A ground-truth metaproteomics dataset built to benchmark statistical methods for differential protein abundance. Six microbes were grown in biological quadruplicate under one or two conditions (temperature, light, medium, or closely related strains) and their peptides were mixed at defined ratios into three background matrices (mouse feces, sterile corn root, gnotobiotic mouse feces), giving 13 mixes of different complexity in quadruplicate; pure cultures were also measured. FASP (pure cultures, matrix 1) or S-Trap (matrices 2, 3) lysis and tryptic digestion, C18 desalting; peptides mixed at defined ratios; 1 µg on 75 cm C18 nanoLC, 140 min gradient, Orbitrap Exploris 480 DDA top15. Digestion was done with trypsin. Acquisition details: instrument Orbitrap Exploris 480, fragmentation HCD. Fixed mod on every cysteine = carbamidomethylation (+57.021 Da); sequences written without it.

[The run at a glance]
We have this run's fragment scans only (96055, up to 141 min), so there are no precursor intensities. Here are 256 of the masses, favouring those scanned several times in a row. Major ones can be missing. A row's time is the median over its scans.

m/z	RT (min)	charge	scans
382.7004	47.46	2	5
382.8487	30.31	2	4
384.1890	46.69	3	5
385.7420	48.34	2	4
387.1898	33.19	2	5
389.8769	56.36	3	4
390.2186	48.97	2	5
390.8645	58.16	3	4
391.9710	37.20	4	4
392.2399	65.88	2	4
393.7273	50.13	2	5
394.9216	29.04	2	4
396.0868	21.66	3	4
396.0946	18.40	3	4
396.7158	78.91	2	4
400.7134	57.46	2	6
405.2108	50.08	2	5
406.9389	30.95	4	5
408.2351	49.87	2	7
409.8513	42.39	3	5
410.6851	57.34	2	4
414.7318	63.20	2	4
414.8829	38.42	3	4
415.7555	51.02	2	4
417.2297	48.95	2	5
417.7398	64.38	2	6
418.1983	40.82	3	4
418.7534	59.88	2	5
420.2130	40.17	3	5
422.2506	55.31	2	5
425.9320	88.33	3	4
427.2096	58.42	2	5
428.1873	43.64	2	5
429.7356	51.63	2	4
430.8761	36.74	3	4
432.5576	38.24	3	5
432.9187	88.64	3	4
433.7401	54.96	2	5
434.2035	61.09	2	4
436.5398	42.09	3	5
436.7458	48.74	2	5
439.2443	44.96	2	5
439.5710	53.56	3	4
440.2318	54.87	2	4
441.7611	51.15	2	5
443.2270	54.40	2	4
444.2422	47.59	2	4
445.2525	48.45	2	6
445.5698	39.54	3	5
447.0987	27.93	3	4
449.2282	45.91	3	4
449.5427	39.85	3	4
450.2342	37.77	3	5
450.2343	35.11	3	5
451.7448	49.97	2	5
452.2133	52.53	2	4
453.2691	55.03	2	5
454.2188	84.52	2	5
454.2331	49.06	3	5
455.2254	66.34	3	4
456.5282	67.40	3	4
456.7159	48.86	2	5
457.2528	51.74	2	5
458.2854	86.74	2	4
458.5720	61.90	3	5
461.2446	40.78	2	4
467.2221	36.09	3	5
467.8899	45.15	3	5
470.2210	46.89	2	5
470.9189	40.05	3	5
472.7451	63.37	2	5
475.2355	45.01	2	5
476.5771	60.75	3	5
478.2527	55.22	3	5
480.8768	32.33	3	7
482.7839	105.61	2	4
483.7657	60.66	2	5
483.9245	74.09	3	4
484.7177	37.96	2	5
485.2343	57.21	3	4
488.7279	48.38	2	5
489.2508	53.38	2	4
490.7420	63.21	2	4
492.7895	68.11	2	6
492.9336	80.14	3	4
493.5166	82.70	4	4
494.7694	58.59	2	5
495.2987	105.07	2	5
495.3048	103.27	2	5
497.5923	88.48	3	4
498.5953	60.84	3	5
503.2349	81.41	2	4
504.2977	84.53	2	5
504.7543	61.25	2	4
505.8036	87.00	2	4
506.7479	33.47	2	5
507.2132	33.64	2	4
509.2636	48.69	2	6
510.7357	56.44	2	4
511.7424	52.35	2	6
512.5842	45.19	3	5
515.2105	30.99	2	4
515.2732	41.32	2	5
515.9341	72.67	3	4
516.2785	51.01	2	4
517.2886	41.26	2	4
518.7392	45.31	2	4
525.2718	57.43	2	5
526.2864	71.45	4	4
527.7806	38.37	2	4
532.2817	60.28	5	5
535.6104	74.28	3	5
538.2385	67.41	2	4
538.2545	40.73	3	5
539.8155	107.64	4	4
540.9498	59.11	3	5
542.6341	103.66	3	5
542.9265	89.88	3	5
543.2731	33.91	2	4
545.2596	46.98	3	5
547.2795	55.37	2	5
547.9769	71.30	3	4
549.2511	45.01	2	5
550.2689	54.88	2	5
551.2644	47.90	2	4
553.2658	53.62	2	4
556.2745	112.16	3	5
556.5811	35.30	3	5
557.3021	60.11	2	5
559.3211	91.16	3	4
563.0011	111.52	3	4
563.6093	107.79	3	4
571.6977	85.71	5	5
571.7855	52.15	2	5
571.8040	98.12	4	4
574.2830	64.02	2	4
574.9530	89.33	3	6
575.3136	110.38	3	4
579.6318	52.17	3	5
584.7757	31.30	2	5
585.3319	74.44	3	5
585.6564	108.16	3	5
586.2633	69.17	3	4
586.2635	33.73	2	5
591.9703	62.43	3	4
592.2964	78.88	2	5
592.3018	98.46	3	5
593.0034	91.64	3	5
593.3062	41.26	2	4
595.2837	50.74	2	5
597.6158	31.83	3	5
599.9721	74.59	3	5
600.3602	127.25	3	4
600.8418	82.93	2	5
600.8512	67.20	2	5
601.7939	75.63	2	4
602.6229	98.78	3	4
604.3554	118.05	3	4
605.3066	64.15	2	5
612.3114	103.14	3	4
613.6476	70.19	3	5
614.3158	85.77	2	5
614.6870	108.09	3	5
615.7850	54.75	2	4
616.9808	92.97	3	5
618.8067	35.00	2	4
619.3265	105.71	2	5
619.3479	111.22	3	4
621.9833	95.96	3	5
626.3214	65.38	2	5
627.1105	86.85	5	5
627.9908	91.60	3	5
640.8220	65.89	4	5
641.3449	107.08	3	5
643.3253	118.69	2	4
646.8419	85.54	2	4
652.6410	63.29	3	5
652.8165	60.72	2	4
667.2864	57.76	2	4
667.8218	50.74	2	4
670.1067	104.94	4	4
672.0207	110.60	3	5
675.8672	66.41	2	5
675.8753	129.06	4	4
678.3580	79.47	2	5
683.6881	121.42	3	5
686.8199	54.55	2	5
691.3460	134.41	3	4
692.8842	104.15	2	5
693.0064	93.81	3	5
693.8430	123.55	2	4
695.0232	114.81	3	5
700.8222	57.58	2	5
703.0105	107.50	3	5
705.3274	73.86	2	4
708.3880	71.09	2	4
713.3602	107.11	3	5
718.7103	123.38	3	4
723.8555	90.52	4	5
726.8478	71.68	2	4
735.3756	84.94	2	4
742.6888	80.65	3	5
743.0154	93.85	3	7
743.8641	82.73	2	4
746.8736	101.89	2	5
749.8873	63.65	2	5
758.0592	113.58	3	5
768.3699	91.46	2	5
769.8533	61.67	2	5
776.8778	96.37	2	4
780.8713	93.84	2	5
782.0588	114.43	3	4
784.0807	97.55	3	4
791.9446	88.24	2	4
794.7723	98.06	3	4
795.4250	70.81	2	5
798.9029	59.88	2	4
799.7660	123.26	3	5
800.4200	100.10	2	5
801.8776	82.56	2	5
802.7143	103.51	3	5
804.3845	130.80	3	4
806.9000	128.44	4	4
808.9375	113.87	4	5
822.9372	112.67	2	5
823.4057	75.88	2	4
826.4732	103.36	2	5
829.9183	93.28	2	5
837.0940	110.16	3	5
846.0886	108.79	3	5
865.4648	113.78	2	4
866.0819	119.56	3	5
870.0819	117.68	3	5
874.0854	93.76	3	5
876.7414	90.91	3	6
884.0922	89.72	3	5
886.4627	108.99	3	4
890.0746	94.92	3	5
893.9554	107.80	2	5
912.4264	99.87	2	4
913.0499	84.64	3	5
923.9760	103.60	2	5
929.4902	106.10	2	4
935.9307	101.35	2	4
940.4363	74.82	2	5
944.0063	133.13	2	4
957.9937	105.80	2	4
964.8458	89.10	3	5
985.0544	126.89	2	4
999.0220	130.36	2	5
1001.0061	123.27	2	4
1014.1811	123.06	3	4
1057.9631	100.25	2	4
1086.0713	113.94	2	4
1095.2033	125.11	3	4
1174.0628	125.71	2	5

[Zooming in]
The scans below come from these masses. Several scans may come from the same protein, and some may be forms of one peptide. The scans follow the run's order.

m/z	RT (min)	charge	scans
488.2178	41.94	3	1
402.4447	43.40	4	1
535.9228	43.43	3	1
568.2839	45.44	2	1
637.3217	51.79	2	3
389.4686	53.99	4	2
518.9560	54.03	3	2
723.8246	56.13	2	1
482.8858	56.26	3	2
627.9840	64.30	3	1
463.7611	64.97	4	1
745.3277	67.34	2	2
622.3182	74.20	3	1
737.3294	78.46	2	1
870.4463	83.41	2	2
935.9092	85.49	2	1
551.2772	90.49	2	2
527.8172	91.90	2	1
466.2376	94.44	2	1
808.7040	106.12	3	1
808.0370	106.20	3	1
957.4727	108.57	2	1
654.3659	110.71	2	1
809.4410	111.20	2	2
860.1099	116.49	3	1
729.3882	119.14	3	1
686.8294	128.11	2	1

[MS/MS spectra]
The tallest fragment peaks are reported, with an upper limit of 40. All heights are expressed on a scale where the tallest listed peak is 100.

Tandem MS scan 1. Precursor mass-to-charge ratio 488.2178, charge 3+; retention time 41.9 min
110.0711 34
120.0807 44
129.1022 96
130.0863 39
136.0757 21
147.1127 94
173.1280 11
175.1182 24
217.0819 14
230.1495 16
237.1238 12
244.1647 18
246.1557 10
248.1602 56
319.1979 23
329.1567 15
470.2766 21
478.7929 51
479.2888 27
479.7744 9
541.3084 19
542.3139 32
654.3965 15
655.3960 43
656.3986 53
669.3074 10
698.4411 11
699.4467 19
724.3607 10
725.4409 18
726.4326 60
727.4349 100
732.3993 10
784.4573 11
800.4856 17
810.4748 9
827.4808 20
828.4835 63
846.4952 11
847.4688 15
Peak identities:
ion	m/z
y1 +R	175.1182
y2 +A	246.1557
y6	669.3074
imm. H	110.0711
imm. F	120.0807
Candidate: FAM(+15.99)DAEIHDGNAR [very likely, 90%]

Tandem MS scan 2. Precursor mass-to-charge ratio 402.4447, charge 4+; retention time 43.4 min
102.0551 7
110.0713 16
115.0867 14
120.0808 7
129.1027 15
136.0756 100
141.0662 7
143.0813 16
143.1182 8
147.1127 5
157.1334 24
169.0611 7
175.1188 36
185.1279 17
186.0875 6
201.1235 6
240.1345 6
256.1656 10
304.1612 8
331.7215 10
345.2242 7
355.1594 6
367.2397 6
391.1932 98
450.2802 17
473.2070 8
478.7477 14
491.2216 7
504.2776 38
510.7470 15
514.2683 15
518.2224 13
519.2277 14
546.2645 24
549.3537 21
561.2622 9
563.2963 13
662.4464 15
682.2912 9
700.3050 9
Peak identities:
ion	m/z
y1 +R	175.1188
y3 +IG	345.2242
y10^2+	561.2622
b2 +AN	186.0875
b2-NH3	169.0611
imm. E	102.0551
imm. H	110.0713
Candidate: ANEAVGHGDCIHIGR selected as M+1 [toss-up, 45%] / anything else [toss-up, 55%]

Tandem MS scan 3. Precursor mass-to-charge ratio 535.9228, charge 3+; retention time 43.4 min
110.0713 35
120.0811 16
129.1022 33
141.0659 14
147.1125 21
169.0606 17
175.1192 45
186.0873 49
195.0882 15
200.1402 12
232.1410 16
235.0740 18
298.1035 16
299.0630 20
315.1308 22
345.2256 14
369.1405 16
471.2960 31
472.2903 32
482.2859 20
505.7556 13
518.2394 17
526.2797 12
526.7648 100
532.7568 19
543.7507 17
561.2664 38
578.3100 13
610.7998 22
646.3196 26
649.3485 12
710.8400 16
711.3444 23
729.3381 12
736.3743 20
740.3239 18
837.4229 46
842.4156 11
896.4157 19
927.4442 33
Peak identities:
ion	m/z
y1 +R	175.1192
y2 +G	232.1410
y3 +I	345.2256
y4 +H	482.2859
y8	927.4442
y9^2+ +H	532.7568
y10^2+ +G	561.2664
y11^2+ +V	610.7998
y12^2+ +A	646.3196
y13^2+ +E	710.8400
b2 +AN	186.0873
b3 +E	315.1308
b2-NH3	169.0606
b3-NH3	298.1035
b4-NH3	369.1405
internal GH	195.0882
imm. H	110.0713
y13^2+ 13C	711.3444
Candidate: ANEAVGHGDCIHIGR [near certain, 99%]

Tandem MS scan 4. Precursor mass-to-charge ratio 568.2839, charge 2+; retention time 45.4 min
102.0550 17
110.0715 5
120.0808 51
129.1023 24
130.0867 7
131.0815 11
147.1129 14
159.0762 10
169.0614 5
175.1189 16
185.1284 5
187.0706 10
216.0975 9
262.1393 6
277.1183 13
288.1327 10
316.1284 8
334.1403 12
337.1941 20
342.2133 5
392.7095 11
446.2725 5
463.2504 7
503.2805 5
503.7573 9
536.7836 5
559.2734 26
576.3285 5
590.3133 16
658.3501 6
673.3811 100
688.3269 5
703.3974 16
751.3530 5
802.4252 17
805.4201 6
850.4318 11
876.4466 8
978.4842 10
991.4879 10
Peak identities:
ion	m/z
y1 +R	175.1189
y3 +CK	463.2504
y4 +I	576.3285
y5 +P	673.3811
y5^2+	337.1941
y6 +E	802.4252
y8^2+ +GF	503.7573
b2 +EG	187.0706
b3 +F	334.1403
y6-H2O^2+	392.7095
b2-H2O	169.0614
b3-H2O	316.1284
a1	102.0550
a2	159.0762
prec-H2O^2+	559.2734
internal FE	277.1183
imm. F	120.0808
Candidate: EGFEPICKR [near certain, 99%]

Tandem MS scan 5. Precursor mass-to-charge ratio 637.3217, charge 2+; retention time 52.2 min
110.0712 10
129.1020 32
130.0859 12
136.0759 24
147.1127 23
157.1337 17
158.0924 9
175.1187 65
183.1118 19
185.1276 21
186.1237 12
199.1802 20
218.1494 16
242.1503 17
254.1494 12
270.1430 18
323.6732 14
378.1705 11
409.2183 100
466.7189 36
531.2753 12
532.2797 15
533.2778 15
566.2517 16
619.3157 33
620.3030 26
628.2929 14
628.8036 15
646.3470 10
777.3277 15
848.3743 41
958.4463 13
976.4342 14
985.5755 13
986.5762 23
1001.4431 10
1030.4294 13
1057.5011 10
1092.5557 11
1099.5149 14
Peak identities:
ion	m/z
y1 +R	175.1187
y7	777.3277
y8 +A	848.3743
y9 +Q	976.4342
b2 +AI	185.1276
b11	1099.5149
y1-NH3	158.0924
a2	157.1337
prec-NH3^2+	628.8036
Candidate: AILQAEDESAAR [near certain, 99%]

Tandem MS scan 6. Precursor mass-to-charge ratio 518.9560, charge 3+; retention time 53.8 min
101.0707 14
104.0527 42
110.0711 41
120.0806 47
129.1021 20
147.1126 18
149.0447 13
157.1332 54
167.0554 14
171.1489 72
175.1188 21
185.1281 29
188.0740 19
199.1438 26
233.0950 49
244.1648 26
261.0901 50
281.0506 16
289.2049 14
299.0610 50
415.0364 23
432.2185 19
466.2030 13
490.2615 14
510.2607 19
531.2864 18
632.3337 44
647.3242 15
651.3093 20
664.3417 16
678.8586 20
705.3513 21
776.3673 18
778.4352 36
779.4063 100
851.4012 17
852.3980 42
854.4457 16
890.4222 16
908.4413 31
Peak identities:
ion	m/z
y1 +K	147.1126
y6	778.4352
y11^2+	678.8586
b2 +VV	199.1438
b6	664.3417
y1-H2O	129.1021
a2	171.1489
internal VNHD	466.2030
internal PFHHI	632.3337
imm. H	110.0711
imm. F	120.0806
Candidate: VVVNHDIPFHHIK [very likely, 90%]

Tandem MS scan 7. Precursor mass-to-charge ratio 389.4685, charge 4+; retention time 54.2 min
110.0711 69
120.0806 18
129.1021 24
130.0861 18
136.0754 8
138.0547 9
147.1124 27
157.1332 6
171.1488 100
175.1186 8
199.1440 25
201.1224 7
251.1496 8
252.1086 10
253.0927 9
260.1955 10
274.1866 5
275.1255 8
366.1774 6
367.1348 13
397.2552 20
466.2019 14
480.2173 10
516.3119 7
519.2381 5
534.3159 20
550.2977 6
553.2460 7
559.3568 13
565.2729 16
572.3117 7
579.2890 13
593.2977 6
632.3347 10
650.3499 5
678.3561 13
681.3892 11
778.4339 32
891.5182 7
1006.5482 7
Same neutral mass as scan 6, at another charge and at about the same time. The peaks in common include scan 6's b2, y1 and y6.
Peak identities:
ion	m/z
y1 +K	147.1124
y2 +I	260.1955
y3 +H	397.2552
y4 +H	534.3159
y5 +F	681.3892
y6 +P	778.4339
y7 +I	891.5182
y8 +D	1006.5482
y9^2+ +H	572.3117
b2 +VV	199.1440
y1-H2O	129.1021
y1-NH3	130.0861
a2	171.1488
internal HI	251.1496
internal NH	252.1086
internal HD	253.0927
internal HH	275.1255
internal HDI	366.1774
internal NHD	367.1348
internal VNHD	466.2019
internal NHDI	480.2173
imm. H	110.0711
imm. F	120.0806
Candidate: VVVNHDIPFHHIK [near certain, 99%]

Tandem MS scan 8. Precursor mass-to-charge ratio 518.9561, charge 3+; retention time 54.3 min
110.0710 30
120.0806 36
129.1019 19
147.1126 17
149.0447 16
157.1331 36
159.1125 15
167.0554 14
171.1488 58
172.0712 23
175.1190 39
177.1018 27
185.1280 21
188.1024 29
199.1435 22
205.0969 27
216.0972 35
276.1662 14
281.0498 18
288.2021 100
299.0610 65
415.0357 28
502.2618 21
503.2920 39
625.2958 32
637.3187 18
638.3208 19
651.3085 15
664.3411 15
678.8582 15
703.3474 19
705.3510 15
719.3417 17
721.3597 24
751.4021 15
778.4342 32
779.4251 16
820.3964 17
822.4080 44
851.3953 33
The same precursor as scan 6 and at about the same time. The peaks in common include scan 6's b2, b6, y1, y6 and y11^2+.
Peak identities:
ion	m/z
y1 +K	147.1126
y6	778.4342
y11^2+	678.8582
b2 +VV	199.1435
b6	664.3411
y1-H2O	129.1019
a2	171.1488
imm. H	110.0710
imm. F	120.0806
Candidate: VVVNHDIPFHHIK [very likely, 90%]

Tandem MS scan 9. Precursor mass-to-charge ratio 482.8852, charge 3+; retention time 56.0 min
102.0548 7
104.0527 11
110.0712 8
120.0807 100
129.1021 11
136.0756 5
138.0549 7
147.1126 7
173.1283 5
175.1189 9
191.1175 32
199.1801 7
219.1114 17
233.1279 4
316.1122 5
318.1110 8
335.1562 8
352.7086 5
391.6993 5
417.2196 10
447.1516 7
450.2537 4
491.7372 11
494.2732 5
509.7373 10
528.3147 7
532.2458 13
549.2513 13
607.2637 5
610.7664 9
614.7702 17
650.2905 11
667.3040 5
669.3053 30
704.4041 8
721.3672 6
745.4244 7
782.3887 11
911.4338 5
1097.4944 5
Peak identities:
ion	m/z
y1 +R	175.1189
y4 +GNA	417.2196
y5 +D	532.2458
y6 +H	669.3053
y6^2+	335.1562
y7 +I	782.3887
y7^2+	391.6993
y8 +E	911.4338
y9^2+ +A	491.7372
y10 +D	1097.4944
y10^2+	549.2513
y11^2+ +M	614.7702
y12^2+ +A	650.2905
b2 +FA	219.1114
a2	191.1175
internal DAE	316.1122
internal AMD	318.1110
internal MDAE	447.1516
imm. E	102.0548
imm. M	104.0527
imm. H	110.0712
imm. F	120.0807
Candidate: FAMDAEIHDGNAR [near certain, 99%]

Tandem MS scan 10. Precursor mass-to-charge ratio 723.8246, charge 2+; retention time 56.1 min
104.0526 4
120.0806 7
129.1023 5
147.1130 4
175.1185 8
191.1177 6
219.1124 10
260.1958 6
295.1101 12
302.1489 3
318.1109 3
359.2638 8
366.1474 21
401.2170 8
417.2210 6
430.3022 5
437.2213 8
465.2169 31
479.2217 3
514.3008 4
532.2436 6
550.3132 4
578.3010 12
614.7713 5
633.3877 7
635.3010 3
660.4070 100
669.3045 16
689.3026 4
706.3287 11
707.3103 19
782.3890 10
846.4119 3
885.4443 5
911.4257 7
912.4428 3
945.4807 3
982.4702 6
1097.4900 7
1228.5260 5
Same neutral mass as scan 9, in a different charge state and at about the same time. Recurring here: that scan's y1, y4, y5, y6, y7, y8, y10 and y11^2+.
Peak identities:
ion	m/z
y1 +R	175.1185
y4 +GNA	417.2210
y5 +D	532.2436
y6 +H	669.3045
y7 +I	782.3890
y8 +E	911.4257
y9 +A	982.4702
y10 +D	1097.4900
y11 +M	1228.5260
y11^2+	614.7713
b2 +FA	219.1124
a2	191.1177
internal AMD	318.1109
imm. M	104.0526
imm. F	120.0806
Candidate: FAMDAEIHDGNAR [near certain, 99%]

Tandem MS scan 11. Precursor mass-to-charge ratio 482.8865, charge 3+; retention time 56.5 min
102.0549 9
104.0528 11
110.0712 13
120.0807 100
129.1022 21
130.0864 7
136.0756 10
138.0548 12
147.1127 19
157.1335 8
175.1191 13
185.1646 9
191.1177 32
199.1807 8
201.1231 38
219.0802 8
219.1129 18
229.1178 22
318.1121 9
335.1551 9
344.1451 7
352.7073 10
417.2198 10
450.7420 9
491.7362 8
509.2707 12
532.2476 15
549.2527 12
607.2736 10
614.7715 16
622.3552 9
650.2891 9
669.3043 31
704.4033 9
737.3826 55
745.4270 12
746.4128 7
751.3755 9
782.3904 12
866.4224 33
Same neutral mass as scan 10, in a different charge state and at about the same time. The peaks in common include that scan's b2, y1, y4, y5, y6, y7 and y11^2+.
Peak identities:
ion	m/z
y1 +R	175.1191
y4 +GNA	417.2198
y5 +D	532.2476
y6 +H	669.3043
y6^2+	335.1551
y7 +I	782.3904
y9^2+ +AE	491.7362
y10^2+ +D	549.2527
y11^2+ +M	614.7715
y12^2+ +A	650.2891
b2 +FA	219.1129
a2	191.1177
internal AMD	318.1121
imm. E	102.0549
imm. M	104.0528
imm. H	110.0712
imm. F	120.0807
Candidate: FAMDAEIHDGNAR [near certain, 99%]

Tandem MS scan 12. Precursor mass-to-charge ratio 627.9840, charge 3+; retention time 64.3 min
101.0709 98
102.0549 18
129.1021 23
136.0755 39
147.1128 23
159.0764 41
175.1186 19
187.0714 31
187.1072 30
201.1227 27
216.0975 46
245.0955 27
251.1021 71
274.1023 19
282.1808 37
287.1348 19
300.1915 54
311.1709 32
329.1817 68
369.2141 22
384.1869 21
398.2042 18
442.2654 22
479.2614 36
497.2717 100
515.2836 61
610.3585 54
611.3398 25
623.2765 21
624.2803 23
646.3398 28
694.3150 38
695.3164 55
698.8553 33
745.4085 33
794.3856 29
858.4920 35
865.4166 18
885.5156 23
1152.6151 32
Peak identities:
ion	m/z
y1 +R	175.1186
y10	1152.6151
y12^2+ +PM(+15.99)	698.8553
b2 +TG	159.0764
b3 +Q	287.1348
b4 +P	384.1869
imm. Q	101.0709
imm. Y	136.0755
Candidate: TGQPTPM(+15.99)PIAADHPLYR selected as M+1 [likely, 70%] / anything else [long shot, 30%]

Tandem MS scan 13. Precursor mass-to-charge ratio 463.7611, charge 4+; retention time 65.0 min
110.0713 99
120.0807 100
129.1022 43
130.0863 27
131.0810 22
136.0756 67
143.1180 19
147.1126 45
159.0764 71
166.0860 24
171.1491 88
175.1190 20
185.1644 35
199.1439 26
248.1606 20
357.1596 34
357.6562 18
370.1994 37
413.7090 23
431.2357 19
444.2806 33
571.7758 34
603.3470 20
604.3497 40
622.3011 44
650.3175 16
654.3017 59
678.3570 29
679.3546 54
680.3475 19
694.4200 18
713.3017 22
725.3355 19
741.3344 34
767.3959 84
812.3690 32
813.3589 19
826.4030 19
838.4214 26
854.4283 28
Peak identities:
ion	m/z
y1 +K	147.1126
y2 +T	248.1606
y4 +PV	444.2806
y6 +HI	694.4200
b2 +VV	199.1439
y1-H2O	129.1022
y1-NH3	130.0863
a2	171.1491
imm. H	110.0713
imm. F	120.0807
Candidate: VVVNHDIPFHHIPVTK [very likely, 90%]

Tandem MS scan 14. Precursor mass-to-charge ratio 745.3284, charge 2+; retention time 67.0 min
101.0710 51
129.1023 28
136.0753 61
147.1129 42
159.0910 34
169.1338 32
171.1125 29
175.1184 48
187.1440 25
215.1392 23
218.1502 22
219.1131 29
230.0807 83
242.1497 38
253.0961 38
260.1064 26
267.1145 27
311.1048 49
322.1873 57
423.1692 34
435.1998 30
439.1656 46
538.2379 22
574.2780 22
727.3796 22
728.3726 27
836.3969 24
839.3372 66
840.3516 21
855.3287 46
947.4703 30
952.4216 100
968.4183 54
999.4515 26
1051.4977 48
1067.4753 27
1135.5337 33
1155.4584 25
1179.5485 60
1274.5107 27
Peak identities:
ion	m/z
y1 +K	147.1129
y3 +CQ	435.1998
y7	839.3372
y8 +L	952.4216
y9 +V	1051.4977
y10 +Q	1179.5485
b2 +YM(+15.99)	311.1048
b3 +Q	439.1656
b4 +V	538.2379
y1-H2O	129.1023
imm. Q	101.0710
imm. Y	136.0753
Candidate: YM(+15.99)QVLSDAMCQK [near certain, 99%]

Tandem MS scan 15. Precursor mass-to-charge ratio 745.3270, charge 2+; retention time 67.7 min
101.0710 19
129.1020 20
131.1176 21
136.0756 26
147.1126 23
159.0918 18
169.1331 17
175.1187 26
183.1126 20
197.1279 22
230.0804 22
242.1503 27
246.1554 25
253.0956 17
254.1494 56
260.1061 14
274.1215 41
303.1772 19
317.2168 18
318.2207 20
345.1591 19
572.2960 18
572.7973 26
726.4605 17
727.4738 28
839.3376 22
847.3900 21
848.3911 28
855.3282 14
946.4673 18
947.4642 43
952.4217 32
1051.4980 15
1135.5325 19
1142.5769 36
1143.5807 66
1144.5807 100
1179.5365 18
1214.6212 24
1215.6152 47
The same precursor as scan 14. Recurring here: scan 14's y1, y7, y8 and y9.
Peak identities:
ion	m/z
y1 +K	147.1126
y7	839.3376
y8 +L	952.4217
y9 +V	1051.4980
y1-H2O	129.1020
imm. Q	101.0710
imm. Y	136.0756
Candidate: YM(+15.99)QVLSDAMCQK [very likely, 90%]
Another precursor seems to contribute: LCAPVVQEATDGAR/2 at m/z 743.87, with y1 175.1187, y2 246.1554, b2 274.1215, y3 303.1772, b3 345.1591, y8 847.3900, y11 1142.5769

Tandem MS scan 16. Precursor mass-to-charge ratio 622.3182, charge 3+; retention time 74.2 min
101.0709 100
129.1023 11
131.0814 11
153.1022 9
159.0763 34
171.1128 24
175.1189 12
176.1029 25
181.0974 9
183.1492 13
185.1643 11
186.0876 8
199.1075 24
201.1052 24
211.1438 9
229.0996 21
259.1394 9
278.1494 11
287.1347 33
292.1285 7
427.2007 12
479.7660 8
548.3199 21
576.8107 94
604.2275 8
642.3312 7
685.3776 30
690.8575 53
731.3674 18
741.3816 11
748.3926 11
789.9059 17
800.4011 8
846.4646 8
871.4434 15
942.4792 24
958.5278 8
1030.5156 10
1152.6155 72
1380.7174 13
Peak identities:
ion	m/z
y1 +R	175.1189
y4 +PLY	548.3199
y5 +H	685.3776
y6 +D	800.4011
y7 +A	871.4434
y8 +A	942.4792
y10 +PI	1152.6155
y10^2+	576.8107
y11^2+ +M	642.3312
y12 +P	1380.7174
y12^2+	690.8575
y13^2+ +T	741.3816
y14^2+ +P	789.9059
b2 +TG	159.0763
b3 +Q	287.1347
a2	131.0814
a3	259.1394
internal PT-CO	171.1128
internal PT-H2O	181.0974
internal PI-CO	183.1492
internal GQ	186.0876
internal PT	199.1075
internal PM-CO	201.1052
internal PI	211.1438
internal PM	229.0996
internal PTPM	427.2007
imm. Q	101.0709
Candidate: TGQPTPMPIAADHPLYR [near certain, 99%]

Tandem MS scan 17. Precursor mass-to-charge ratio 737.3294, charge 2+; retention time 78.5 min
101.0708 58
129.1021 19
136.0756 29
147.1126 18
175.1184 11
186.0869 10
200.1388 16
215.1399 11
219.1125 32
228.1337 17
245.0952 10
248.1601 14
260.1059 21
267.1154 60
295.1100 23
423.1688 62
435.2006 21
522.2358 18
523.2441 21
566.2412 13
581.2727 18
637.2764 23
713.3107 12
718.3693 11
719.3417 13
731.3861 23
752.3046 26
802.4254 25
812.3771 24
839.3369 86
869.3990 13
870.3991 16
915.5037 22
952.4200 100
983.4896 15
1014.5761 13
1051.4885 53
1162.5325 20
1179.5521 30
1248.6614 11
Relative to scan 15, this peptide measures about 16.00 Da lighter. Recurring here: scan 15's y1, y7, y8 and y9.
Peak identities:
ion	m/z
y1 +K	147.1126
y3 +CQ	435.2006
y4 +M	566.2412
y5 +A	637.2764
y6 +D	752.3046
y7 +S	839.3369
y8 +L	952.4200
y9 +V	1051.4885
y10 +Q	1179.5521
b2 +YM	295.1100
b3 +Q	423.1688
b4 +V	522.2358
y1-H2O	129.1021
y10-H2O^2+	581.2727
a2	267.1154
internal QV-CO	200.1388
internal QV	228.1337
internal MQ	260.1059
imm. Q	101.0708
imm. Y	136.0756
Candidate: YMQVLSDAMCQK [near certain, 99%]

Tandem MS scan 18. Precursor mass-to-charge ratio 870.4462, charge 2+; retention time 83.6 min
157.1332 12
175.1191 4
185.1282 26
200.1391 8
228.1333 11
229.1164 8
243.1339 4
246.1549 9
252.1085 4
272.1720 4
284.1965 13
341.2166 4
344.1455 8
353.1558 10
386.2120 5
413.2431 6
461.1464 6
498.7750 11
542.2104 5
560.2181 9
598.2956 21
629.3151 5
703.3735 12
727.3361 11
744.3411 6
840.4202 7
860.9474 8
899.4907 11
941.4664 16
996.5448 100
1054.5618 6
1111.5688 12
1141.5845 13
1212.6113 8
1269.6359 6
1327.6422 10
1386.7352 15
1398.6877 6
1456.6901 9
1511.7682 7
Peak identities:
ion	m/z
y1 +R	175.1191
y2 +A	246.1549
y6	703.3735
y8 +PV	899.4907
y9 +P	996.5448
y9^2+	498.7750
y10 +D	1111.5688
y11 +T	1212.6113
y12 +D	1327.6422
y13 +E	1456.6901
b2 +AI	185.1282
b3 +V	284.1965
b4 +E	413.2431
b6 +DT	629.3151
b7 +D	744.3411
y11-NH3^2+	598.2956
a2	157.1332
internal VE	229.1164
internal VED	344.1455
Candidate: AIVEDTDPPVTLQDAR [near certain, 99%]

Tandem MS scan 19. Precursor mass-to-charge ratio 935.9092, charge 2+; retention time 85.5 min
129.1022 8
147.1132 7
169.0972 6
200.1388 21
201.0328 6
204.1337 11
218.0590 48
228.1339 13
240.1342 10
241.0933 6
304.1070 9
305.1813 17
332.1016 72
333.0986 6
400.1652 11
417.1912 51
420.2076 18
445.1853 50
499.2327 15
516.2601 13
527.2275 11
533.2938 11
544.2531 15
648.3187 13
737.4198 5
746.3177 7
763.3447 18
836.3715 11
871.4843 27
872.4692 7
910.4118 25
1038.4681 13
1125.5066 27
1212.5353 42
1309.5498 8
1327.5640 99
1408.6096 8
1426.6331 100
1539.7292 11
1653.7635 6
Peak identities:
ion	m/z
y1 +K	147.1132
y2 +G	204.1337
y3 +T	305.1813
y4 +D	420.2076
y5 +L	533.2938
y6 +D	648.3187
y7 +D	763.3447
y8 +F	910.4118
y9 +Q	1038.4681
y10 +S	1125.5066
y11 +S	1212.5353
y12 +D	1327.5640
y13 +V	1426.6331
y15 +NI	1653.7635
b2 +GC	218.0590
b3 +N	332.1016
b4 +I	445.1853
b5 +V	544.2531
b7 +DS	746.3177
y1-H2O	129.1022
y5-NH3	516.2601
y12-H2O	1309.5498
y13-H2O	1408.6096
b5-NH3	527.2275
a3	304.1070
a4	417.1912
internal NI-CO	200.1388
internal NI	228.1339
Candidate: GCNIVDSSQFDDLDTGK [near certain, 99%]

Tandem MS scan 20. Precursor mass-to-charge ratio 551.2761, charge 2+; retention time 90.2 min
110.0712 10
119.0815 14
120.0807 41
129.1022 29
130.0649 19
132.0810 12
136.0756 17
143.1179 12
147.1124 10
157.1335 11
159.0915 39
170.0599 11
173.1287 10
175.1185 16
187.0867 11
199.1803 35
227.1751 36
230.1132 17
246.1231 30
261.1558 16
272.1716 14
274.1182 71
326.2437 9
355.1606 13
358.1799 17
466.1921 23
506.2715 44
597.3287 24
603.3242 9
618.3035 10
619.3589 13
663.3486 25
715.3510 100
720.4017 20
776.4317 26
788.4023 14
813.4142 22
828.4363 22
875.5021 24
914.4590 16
Peak identities:
ion	m/z
y1 +R	175.1185
y5	618.3035
y6 +P	715.3510
y6^2+	358.1799
y7 +L	828.4363
b2 +SW	274.1182
a2	246.1231
internal PAGE	355.1606
imm. W	159.0915
Candidate: SWLPAGEWR [near certain, 99%]
Another precursor seems to contribute: LLVLGTGVMAK/2 at m/z 551.34, with y1 147.1124, b2 227.1751, b3 326.2437, y7 663.3486, y8 776.4317, y9 875.5021

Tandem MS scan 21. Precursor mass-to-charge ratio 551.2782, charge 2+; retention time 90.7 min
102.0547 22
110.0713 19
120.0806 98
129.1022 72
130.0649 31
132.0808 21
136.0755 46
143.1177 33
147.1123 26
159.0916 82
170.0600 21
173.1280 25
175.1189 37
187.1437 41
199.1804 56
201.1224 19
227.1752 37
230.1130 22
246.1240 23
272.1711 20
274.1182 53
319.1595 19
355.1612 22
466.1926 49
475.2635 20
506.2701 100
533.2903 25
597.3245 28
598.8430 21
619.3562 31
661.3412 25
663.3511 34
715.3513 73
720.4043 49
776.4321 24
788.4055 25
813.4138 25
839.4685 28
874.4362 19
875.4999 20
Same precursor as scan 20. The peaks in common include that scan's b2, y1 and y6.
Peak identities:
ion	m/z
y1 +R	175.1189
y6	715.3513
b2 +SW	274.1182
a2	246.1240
imm. E	102.0547
imm. W	159.0916
Candidate: SWLPAGEWR [very likely, 90%]

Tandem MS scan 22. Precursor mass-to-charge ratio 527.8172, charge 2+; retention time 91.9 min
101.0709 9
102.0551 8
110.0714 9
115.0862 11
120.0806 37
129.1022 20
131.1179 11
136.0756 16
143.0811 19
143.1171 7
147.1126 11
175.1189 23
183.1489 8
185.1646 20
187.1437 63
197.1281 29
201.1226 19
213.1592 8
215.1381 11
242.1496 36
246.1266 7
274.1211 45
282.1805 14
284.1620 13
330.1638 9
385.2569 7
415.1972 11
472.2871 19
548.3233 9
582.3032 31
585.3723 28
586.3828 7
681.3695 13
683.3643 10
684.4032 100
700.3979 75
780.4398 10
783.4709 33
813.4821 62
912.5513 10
Peak identities:
ion	m/z
y1 +R	175.1189
y3 +PL	385.2569
y4 +S	472.2871
y5 +L	585.3723
y6 +D	700.3979
y7 +I	813.4821
y8 +V	912.5513
b2 +AA	143.0811
b3 +V	242.1496
a2	115.0862
Candidate: AAVIDLSPLR [near certain, 99%]
Another precursor seems to contribute: TLDIGGDKVVPYFR/3 at m/z 527.29, with b2 215.1381, b3 330.1638, y4 582.3032, y5 681.3695, y6 780.4398

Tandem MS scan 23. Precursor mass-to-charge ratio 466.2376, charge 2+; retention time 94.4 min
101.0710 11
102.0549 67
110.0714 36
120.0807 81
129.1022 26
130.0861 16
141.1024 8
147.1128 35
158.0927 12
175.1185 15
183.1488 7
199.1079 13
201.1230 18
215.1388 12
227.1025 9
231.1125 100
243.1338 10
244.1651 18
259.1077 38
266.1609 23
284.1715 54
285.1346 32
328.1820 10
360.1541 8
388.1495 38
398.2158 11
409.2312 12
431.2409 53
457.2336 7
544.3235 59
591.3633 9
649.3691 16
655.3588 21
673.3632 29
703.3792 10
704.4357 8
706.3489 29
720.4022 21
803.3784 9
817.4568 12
Peak identities:
ion	m/z
y1 +K	147.1128
y2 +H	284.1715
y3 +F	431.2409
y4 +L	544.3235
y5 +E	673.3632
b2 +(-17.03)-QF	259.1077
b3 +E	388.1495
y1-H2O	129.1022
y1-NH3	130.0861
y2-H2O	266.1609
y5-H2O	655.3588
y5-H2O^2+	328.1820
a2	231.1125
a3	360.1541
prec-H2O^2+	457.2336
internal EL-CO	215.1388
internal EL	243.1338
internal FH	285.1346
internal LFH	398.2158
imm. Q	101.0710
imm. E	102.0549
imm. H	110.0714
imm. F	120.0807
Candidate: (-17.03)-QFELFHK [near certain, 99%]

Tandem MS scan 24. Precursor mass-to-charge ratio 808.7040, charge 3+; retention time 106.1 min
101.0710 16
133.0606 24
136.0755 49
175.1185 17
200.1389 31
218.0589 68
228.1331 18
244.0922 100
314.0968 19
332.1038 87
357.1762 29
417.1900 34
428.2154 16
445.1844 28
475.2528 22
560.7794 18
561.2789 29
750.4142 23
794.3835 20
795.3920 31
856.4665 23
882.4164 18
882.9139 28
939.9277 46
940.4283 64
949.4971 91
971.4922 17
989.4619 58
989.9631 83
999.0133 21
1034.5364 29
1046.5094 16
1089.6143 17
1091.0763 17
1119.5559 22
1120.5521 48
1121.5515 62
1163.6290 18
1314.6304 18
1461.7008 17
Peak identities:
ion	m/z
y1 +R	175.1185
y7	856.4665
y8 +D	971.4922
y11 +DDL	1314.6304
y12 +F	1461.7008
y15^2+ +SSQ	882.4164
y16^2+ +D	939.9277
y17^2+ +V	989.4619
b2 +GC	218.0589
b3 +N	332.1038
b4 +I	445.1844
a4	417.1900
imm. Q	101.0710
y15^2+ 13C	882.9139
y16^2+ 13C	940.4283
y17^2+ 13C	989.9631
Candidate: GCNIVDSSQFDDLDTGKFFTR selected as M+2 [near certain, 99%]

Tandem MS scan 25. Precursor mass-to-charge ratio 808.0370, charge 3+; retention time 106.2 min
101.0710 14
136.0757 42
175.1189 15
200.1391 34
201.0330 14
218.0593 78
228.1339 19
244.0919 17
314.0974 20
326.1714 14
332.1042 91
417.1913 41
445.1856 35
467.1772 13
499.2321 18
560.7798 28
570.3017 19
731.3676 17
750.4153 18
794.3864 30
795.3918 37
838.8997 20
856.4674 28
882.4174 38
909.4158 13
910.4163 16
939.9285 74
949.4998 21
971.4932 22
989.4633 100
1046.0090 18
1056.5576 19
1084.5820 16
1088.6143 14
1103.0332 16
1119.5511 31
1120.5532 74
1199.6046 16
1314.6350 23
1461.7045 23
Relative to scan 19, this peptide measures about 551.29 Da heavier. Shared peaks include scan 19's b2, b3 and b4. Moved by the same mass: scan 19's y3 to 856.4674 (y7 here), y4 to 971.4932 (y8 here), y5 to 1084.5820 (y9 here), y6 to 1199.6046 (y10 here), y7 to 1314.6350 (y11 here).
Peak identities:
ion	m/z
y1 +R	175.1189
y4 +FFT	570.3017
y7 +TGK	856.4674
y8 +D	971.4932
y9 +L	1084.5820
y10 +D	1199.6046
y11 +D	1314.6350
y12 +F	1461.7045
y13^2+ +Q	795.3918
y14^2+ +S	838.8997
y15^2+ +S	882.4174
y16^2+ +D	939.9285
y17^2+ +V	989.4633
y18^2+ +I	1046.0090
y19^2+ +N	1103.0332
b2 +GC	218.0593
b3 +N	332.1042
b4 +I	445.1856
a4	417.1913
internal NI-CO	200.1391
internal NI	228.1339
imm. Q	101.0710
Candidate: GCNIVDSSQFDDLDTGKFFTR [near certain, 99%]

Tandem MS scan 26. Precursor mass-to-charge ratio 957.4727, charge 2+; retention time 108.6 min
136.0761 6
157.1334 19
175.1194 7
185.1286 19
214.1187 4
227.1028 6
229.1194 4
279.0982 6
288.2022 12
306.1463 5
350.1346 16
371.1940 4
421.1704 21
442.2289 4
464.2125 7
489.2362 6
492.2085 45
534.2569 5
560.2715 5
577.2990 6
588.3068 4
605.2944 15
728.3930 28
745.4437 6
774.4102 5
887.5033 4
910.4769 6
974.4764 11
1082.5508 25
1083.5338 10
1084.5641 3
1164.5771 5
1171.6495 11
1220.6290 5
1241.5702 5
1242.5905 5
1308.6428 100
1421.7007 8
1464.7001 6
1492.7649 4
Peak identities:
ion	m/z
y1 +R	175.1194
y2 +I	288.2022
y6	728.3930
y10	1082.5508
y12 +PE	1308.6428
y14 +AL	1492.7649
b2 +DY	279.0982
b3 +A	350.1346
b4 +A	421.1704
b5 +A	492.2085
b6 +L	605.2944
a5	464.2125
a6	577.2990
internal AL-CO	157.1334
internal AL	185.1286
internal AAA	214.1187
internal PE	227.1028
internal VE	229.1194
internal YAA	306.1463
imm. Y	136.0761
Candidate: DYAAALPEPAADPVEDIR selected as M+1 [near certain, 99%]

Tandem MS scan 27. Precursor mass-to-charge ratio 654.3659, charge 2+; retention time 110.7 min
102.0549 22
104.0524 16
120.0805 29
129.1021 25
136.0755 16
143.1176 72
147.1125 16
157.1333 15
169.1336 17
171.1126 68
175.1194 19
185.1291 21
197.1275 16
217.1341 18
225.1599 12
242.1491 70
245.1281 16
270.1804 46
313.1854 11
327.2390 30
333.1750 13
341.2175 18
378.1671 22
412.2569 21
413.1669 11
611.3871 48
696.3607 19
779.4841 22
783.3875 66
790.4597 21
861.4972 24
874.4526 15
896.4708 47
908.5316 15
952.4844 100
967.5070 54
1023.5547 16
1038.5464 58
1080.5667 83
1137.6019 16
Peak identities:
ion	m/z
y1 +K	147.1125
y3 +AD	333.1750
y6 +SYL	696.3607
y7 +S	783.3875
y8 +I	896.4708
y9 +A	967.5070
y10 +A	1038.5464
b2 +GI	171.1126
b3 +V	270.1804
b4 +A	341.2175
b5 +A	412.2569
y1-H2O	129.1021
a2	143.1176
internal AI-CO	157.1333
internal AI	185.1291
internal VAA	242.1491
imm. Y	136.0755
Candidate: GIVAAISSYLADK [near certain, 99%]

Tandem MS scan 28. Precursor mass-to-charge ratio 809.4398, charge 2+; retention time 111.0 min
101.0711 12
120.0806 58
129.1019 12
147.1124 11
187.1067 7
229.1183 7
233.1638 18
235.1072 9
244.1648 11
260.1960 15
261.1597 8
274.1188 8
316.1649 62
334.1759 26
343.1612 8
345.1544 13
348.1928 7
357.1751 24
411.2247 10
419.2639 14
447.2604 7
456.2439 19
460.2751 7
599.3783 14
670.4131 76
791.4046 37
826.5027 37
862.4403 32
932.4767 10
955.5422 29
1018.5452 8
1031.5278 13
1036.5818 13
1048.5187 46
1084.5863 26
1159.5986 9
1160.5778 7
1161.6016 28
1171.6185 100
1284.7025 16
Peak identities:
ion	m/z
y1 +K	147.1124
y2 +L	260.1960
y4 +AE	460.2751
y6 +PL	670.4131
y8 +GV	826.5027
y9 +E	955.5422
y10 +E	1084.5863
y11 +S	1171.6185
y12 +I	1284.7025
b2 +VS	187.1067
b3 +F	334.1759
b4 +I	447.2604
y1-H2O	129.1019
b3-H2O	316.1649
a4	419.2639
internal FI-CO	233.1638
internal SF	235.1072
internal FI	261.1597
internal SFI	348.1928
internal PLAE	411.2247
imm. F	120.0806
Candidate: VSFISEEGVPLAELK [near certain, 99%]

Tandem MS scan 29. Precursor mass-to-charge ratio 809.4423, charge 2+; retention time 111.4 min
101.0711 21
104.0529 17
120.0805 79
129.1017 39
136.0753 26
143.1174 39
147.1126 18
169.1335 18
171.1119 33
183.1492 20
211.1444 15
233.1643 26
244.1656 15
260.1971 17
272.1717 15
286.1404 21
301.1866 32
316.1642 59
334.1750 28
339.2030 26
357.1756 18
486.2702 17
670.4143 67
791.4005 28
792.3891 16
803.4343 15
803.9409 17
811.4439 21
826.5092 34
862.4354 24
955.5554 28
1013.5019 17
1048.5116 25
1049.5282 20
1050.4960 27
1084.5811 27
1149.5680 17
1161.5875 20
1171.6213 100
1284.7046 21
Same precursor as scan 28 and at about the same time. The peaks in common include scan 28's y1, y2, y6, y8, y9, y10, y11 and y12.
Peak identities:
ion	m/z
y1 +K	147.1126
y2 +L	260.1971
y6	670.4143
y8 +GV	826.5092
y9 +E	955.5554
y10 +E	1084.5811
y11 +S	1171.6213
y12 +I	1284.7046
b3 +VSF	334.1750
b7	792.3891
y1-H2O	129.1017
b3-H2O	316.1642
internal PL-CO	183.1492
internal PL	211.1444
internal EGV	286.1404
imm. F	120.0805
Candidate: VSFISEEGVPLAELK [near certain, 99%]

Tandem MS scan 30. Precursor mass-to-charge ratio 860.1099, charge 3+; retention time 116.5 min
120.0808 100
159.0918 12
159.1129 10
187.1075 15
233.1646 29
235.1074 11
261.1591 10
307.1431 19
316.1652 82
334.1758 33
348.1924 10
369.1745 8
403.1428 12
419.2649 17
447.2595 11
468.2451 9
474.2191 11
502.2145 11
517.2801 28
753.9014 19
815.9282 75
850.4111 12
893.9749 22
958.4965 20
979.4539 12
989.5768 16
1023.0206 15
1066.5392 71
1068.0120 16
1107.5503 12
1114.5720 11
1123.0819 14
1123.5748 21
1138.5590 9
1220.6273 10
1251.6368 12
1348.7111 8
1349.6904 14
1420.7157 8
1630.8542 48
Against scan 29, the neutral mass is about 960.44 Da heavier. Recurring here: that scan's b3. Moved by the same mass: scan 29's y1 to 1107.5503 (y9 here), y2 to 1220.6273 (y10 here), y6 to 1630.8542 (y14 here).
Peak identities:
ion	m/z
y2 +CK	307.1431
y4 +PI	517.2801
y7 +GFE	850.4111
y8 +E	979.4539
y9 +K	1107.5503
y10 +L	1220.6273
y12 +AE	1420.7157
y14 +PL	1630.8542
y14^2+	815.9282
y16^2+ +GV	893.9749
y17^2+ +E	958.4965
y18^2+ +E	1023.0206
y19^2+ +S	1066.5392
y20^2+ +I	1123.0819
b2 +VS	187.1075
b3 +F	334.1758
b4 +I	447.2595
b3-H2O	316.1652
a2	159.1129
a4	419.2649
internal FI-CO	233.1646
internal SF	235.1074
internal FI	261.1591
internal SFI	348.1924
internal SEEG	403.1428
imm. F	120.0808
y20^2+ 13C	1123.5748
Candidate: VSFISEEGVPLAELKEGFEPICK [near certain, 99%]

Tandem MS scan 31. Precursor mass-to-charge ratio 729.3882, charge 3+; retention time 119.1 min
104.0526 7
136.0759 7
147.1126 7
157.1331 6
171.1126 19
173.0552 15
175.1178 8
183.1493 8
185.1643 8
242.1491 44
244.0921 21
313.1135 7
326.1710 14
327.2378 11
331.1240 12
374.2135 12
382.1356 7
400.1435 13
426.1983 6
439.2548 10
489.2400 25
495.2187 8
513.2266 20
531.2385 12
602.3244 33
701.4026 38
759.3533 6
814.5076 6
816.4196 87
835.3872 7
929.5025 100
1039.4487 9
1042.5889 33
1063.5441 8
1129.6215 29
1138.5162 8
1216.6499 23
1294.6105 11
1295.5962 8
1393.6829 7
Peak identities:
ion	m/z
y1 +K	147.1126
y8	1039.4487
y9 +V	1138.5162
y11 +GV	1294.6105
y12 +V	1393.6829
b2 +IG	171.1126
b3 +A	242.1491
imm. Y	136.0759
Candidate: IGALPIDIVGVVSN(+0.98)HFDYQK [likely, 70%] / IGALPIDIVGVVSNHFDYQ(+0.98)K [long shot, 10%] / anything else [long shot, 20%]

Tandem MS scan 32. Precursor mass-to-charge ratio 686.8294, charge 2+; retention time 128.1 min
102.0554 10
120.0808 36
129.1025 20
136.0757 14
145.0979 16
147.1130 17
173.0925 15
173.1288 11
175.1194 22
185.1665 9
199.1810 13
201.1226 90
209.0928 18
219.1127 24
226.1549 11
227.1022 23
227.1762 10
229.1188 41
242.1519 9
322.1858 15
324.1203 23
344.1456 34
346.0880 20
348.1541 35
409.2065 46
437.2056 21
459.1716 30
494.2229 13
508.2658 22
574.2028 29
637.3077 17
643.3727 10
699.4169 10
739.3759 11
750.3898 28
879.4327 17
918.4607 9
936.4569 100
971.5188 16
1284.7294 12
Peak identities:
ion	m/z
y1 +R	175.1194
y2 +F	322.1858
y3 +W	508.2658
y4 +E	637.3077
y5 +L	750.3898
y6 +E	879.4327
y7 +G	936.4569
b2 +(-17.03)-QP	209.0928
b3 +D	324.1203
b4 +I	437.2056
b5 +G	494.2229
y7-H2O	918.4607
a4	409.2065
imm. E	102.0554
imm. F	120.0808
Candidate: (-17.03)-QPDIGELEWFR [near certain, 99%]

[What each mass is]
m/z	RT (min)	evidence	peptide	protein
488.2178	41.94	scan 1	FAM(+15.99)DAEIHDGNAR	purU
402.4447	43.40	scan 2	ANEAVGHGDCIHIGR selected as M+1 (only a guess)	Glycine degradation aminomethyltransferase (Q1M5J5), if the peptide is right
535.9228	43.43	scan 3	ANEAVGHGDCIHIGR	Glycine degradation aminomethyltransferase (Q1M5J5)
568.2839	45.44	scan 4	EGFEPICKR	purU
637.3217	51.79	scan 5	AILQAEDESAAR	Glycine degradation aminomethyltransferase (Q1M5J5)
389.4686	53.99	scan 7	VVVNHDIPFHHIK	purU
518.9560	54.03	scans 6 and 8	VVVNHDIPFHHIK	purU
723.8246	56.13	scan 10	FAMDAEIHDGNAR	purU
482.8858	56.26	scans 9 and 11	FAMDAEIHDGNAR	purU
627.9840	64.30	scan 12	TGQPTPM(+15.99)PIAADHPLYR selected as M+1 (uncertain)	GFO/IDH/MocA oxidoreductase protein (Q1M8E6), if the peptide is right
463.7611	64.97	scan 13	VVVNHDIPFHHIPVTK	a variant or close relative of purU
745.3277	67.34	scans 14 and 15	YM(+15.99)QVLSDAMCQK	purU
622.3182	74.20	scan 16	TGQPTPMPIAADHPLYR	GFO/IDH/MocA oxidoreductase protein (Q1M8E6)
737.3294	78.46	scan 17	YMQVLSDAMCQK	purU
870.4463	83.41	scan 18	AIVEDTDPPVTLQDAR	GFO/IDH/MocA oxidoreductase protein (Q1M8E6)
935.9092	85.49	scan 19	GCNIVDSSQFDDLDTGK	purU
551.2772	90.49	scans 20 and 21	SWLPAGEWR	GFO/IDH/MocA oxidoreductase protein (Q1M8E6)
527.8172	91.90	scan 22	AAVIDLSPLR	Glycine degradation aminomethyltransferase (Q1M5J5)
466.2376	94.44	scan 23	(-17.03)-QFELFHK	GFO/IDH/MocA oxidoreductase protein (Q1M8E6)
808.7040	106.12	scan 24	GCNIVDSSQFDDLDTGKFFTR selected as M+2	purU
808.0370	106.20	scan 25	GCNIVDSSQFDDLDTGKFFTR	purU
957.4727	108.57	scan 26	DYAAALPEPAADPVEDIR selected as M+1	Glycine degradation aminomethyltransferase (Q1M5J5)
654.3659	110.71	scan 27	GIVAAISSYLADK	purU
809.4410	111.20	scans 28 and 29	VSFISEEGVPLAELK	purU
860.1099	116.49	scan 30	VSFISEEGVPLAELKEGFEPICK	purU
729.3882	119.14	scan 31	IGALPIDIVGVVSN(+0.98)HFDYQK (uncertain)	purU, if the peptide is right
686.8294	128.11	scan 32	(-17.03)-QPDIGELEWFR	Glycine degradation aminomethyltransferase (Q1M5J5)

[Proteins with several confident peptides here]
- Scans 1, 4, 6, 7, 8, 9, 10, 11, 13, 14, 15, 17, 19, 24, 25, 27, 28, 29 and 30: 10 peptides of Formyltetrahydrofolate deformylase (purU, Q1MMT0, Rhizobium johnstonii) or of its close relatives. Scan 31 may belong here too.
- Scans 3, 5, 22, 26 and 32: 5 peptides of Glycine degradation aminomethyltransferase (pRL110541, Q1M5J5, Rhizobium johnstonii). These scans cover residues 92-103, 176-193, 454-463, 575-585 and 709-723 of its 789 residues. Scan 2 may belong here too.
- Scans 16, 18, 20, 21 and 23: 4 peptides of GFO/IDH/MocA oxidoreductase protein (pRL90296, Q1M8E6, Rhizobium johnstonii). These scans cover residues 298-320 and 335-360 of its 365 residues. Scan 12 may belong here too.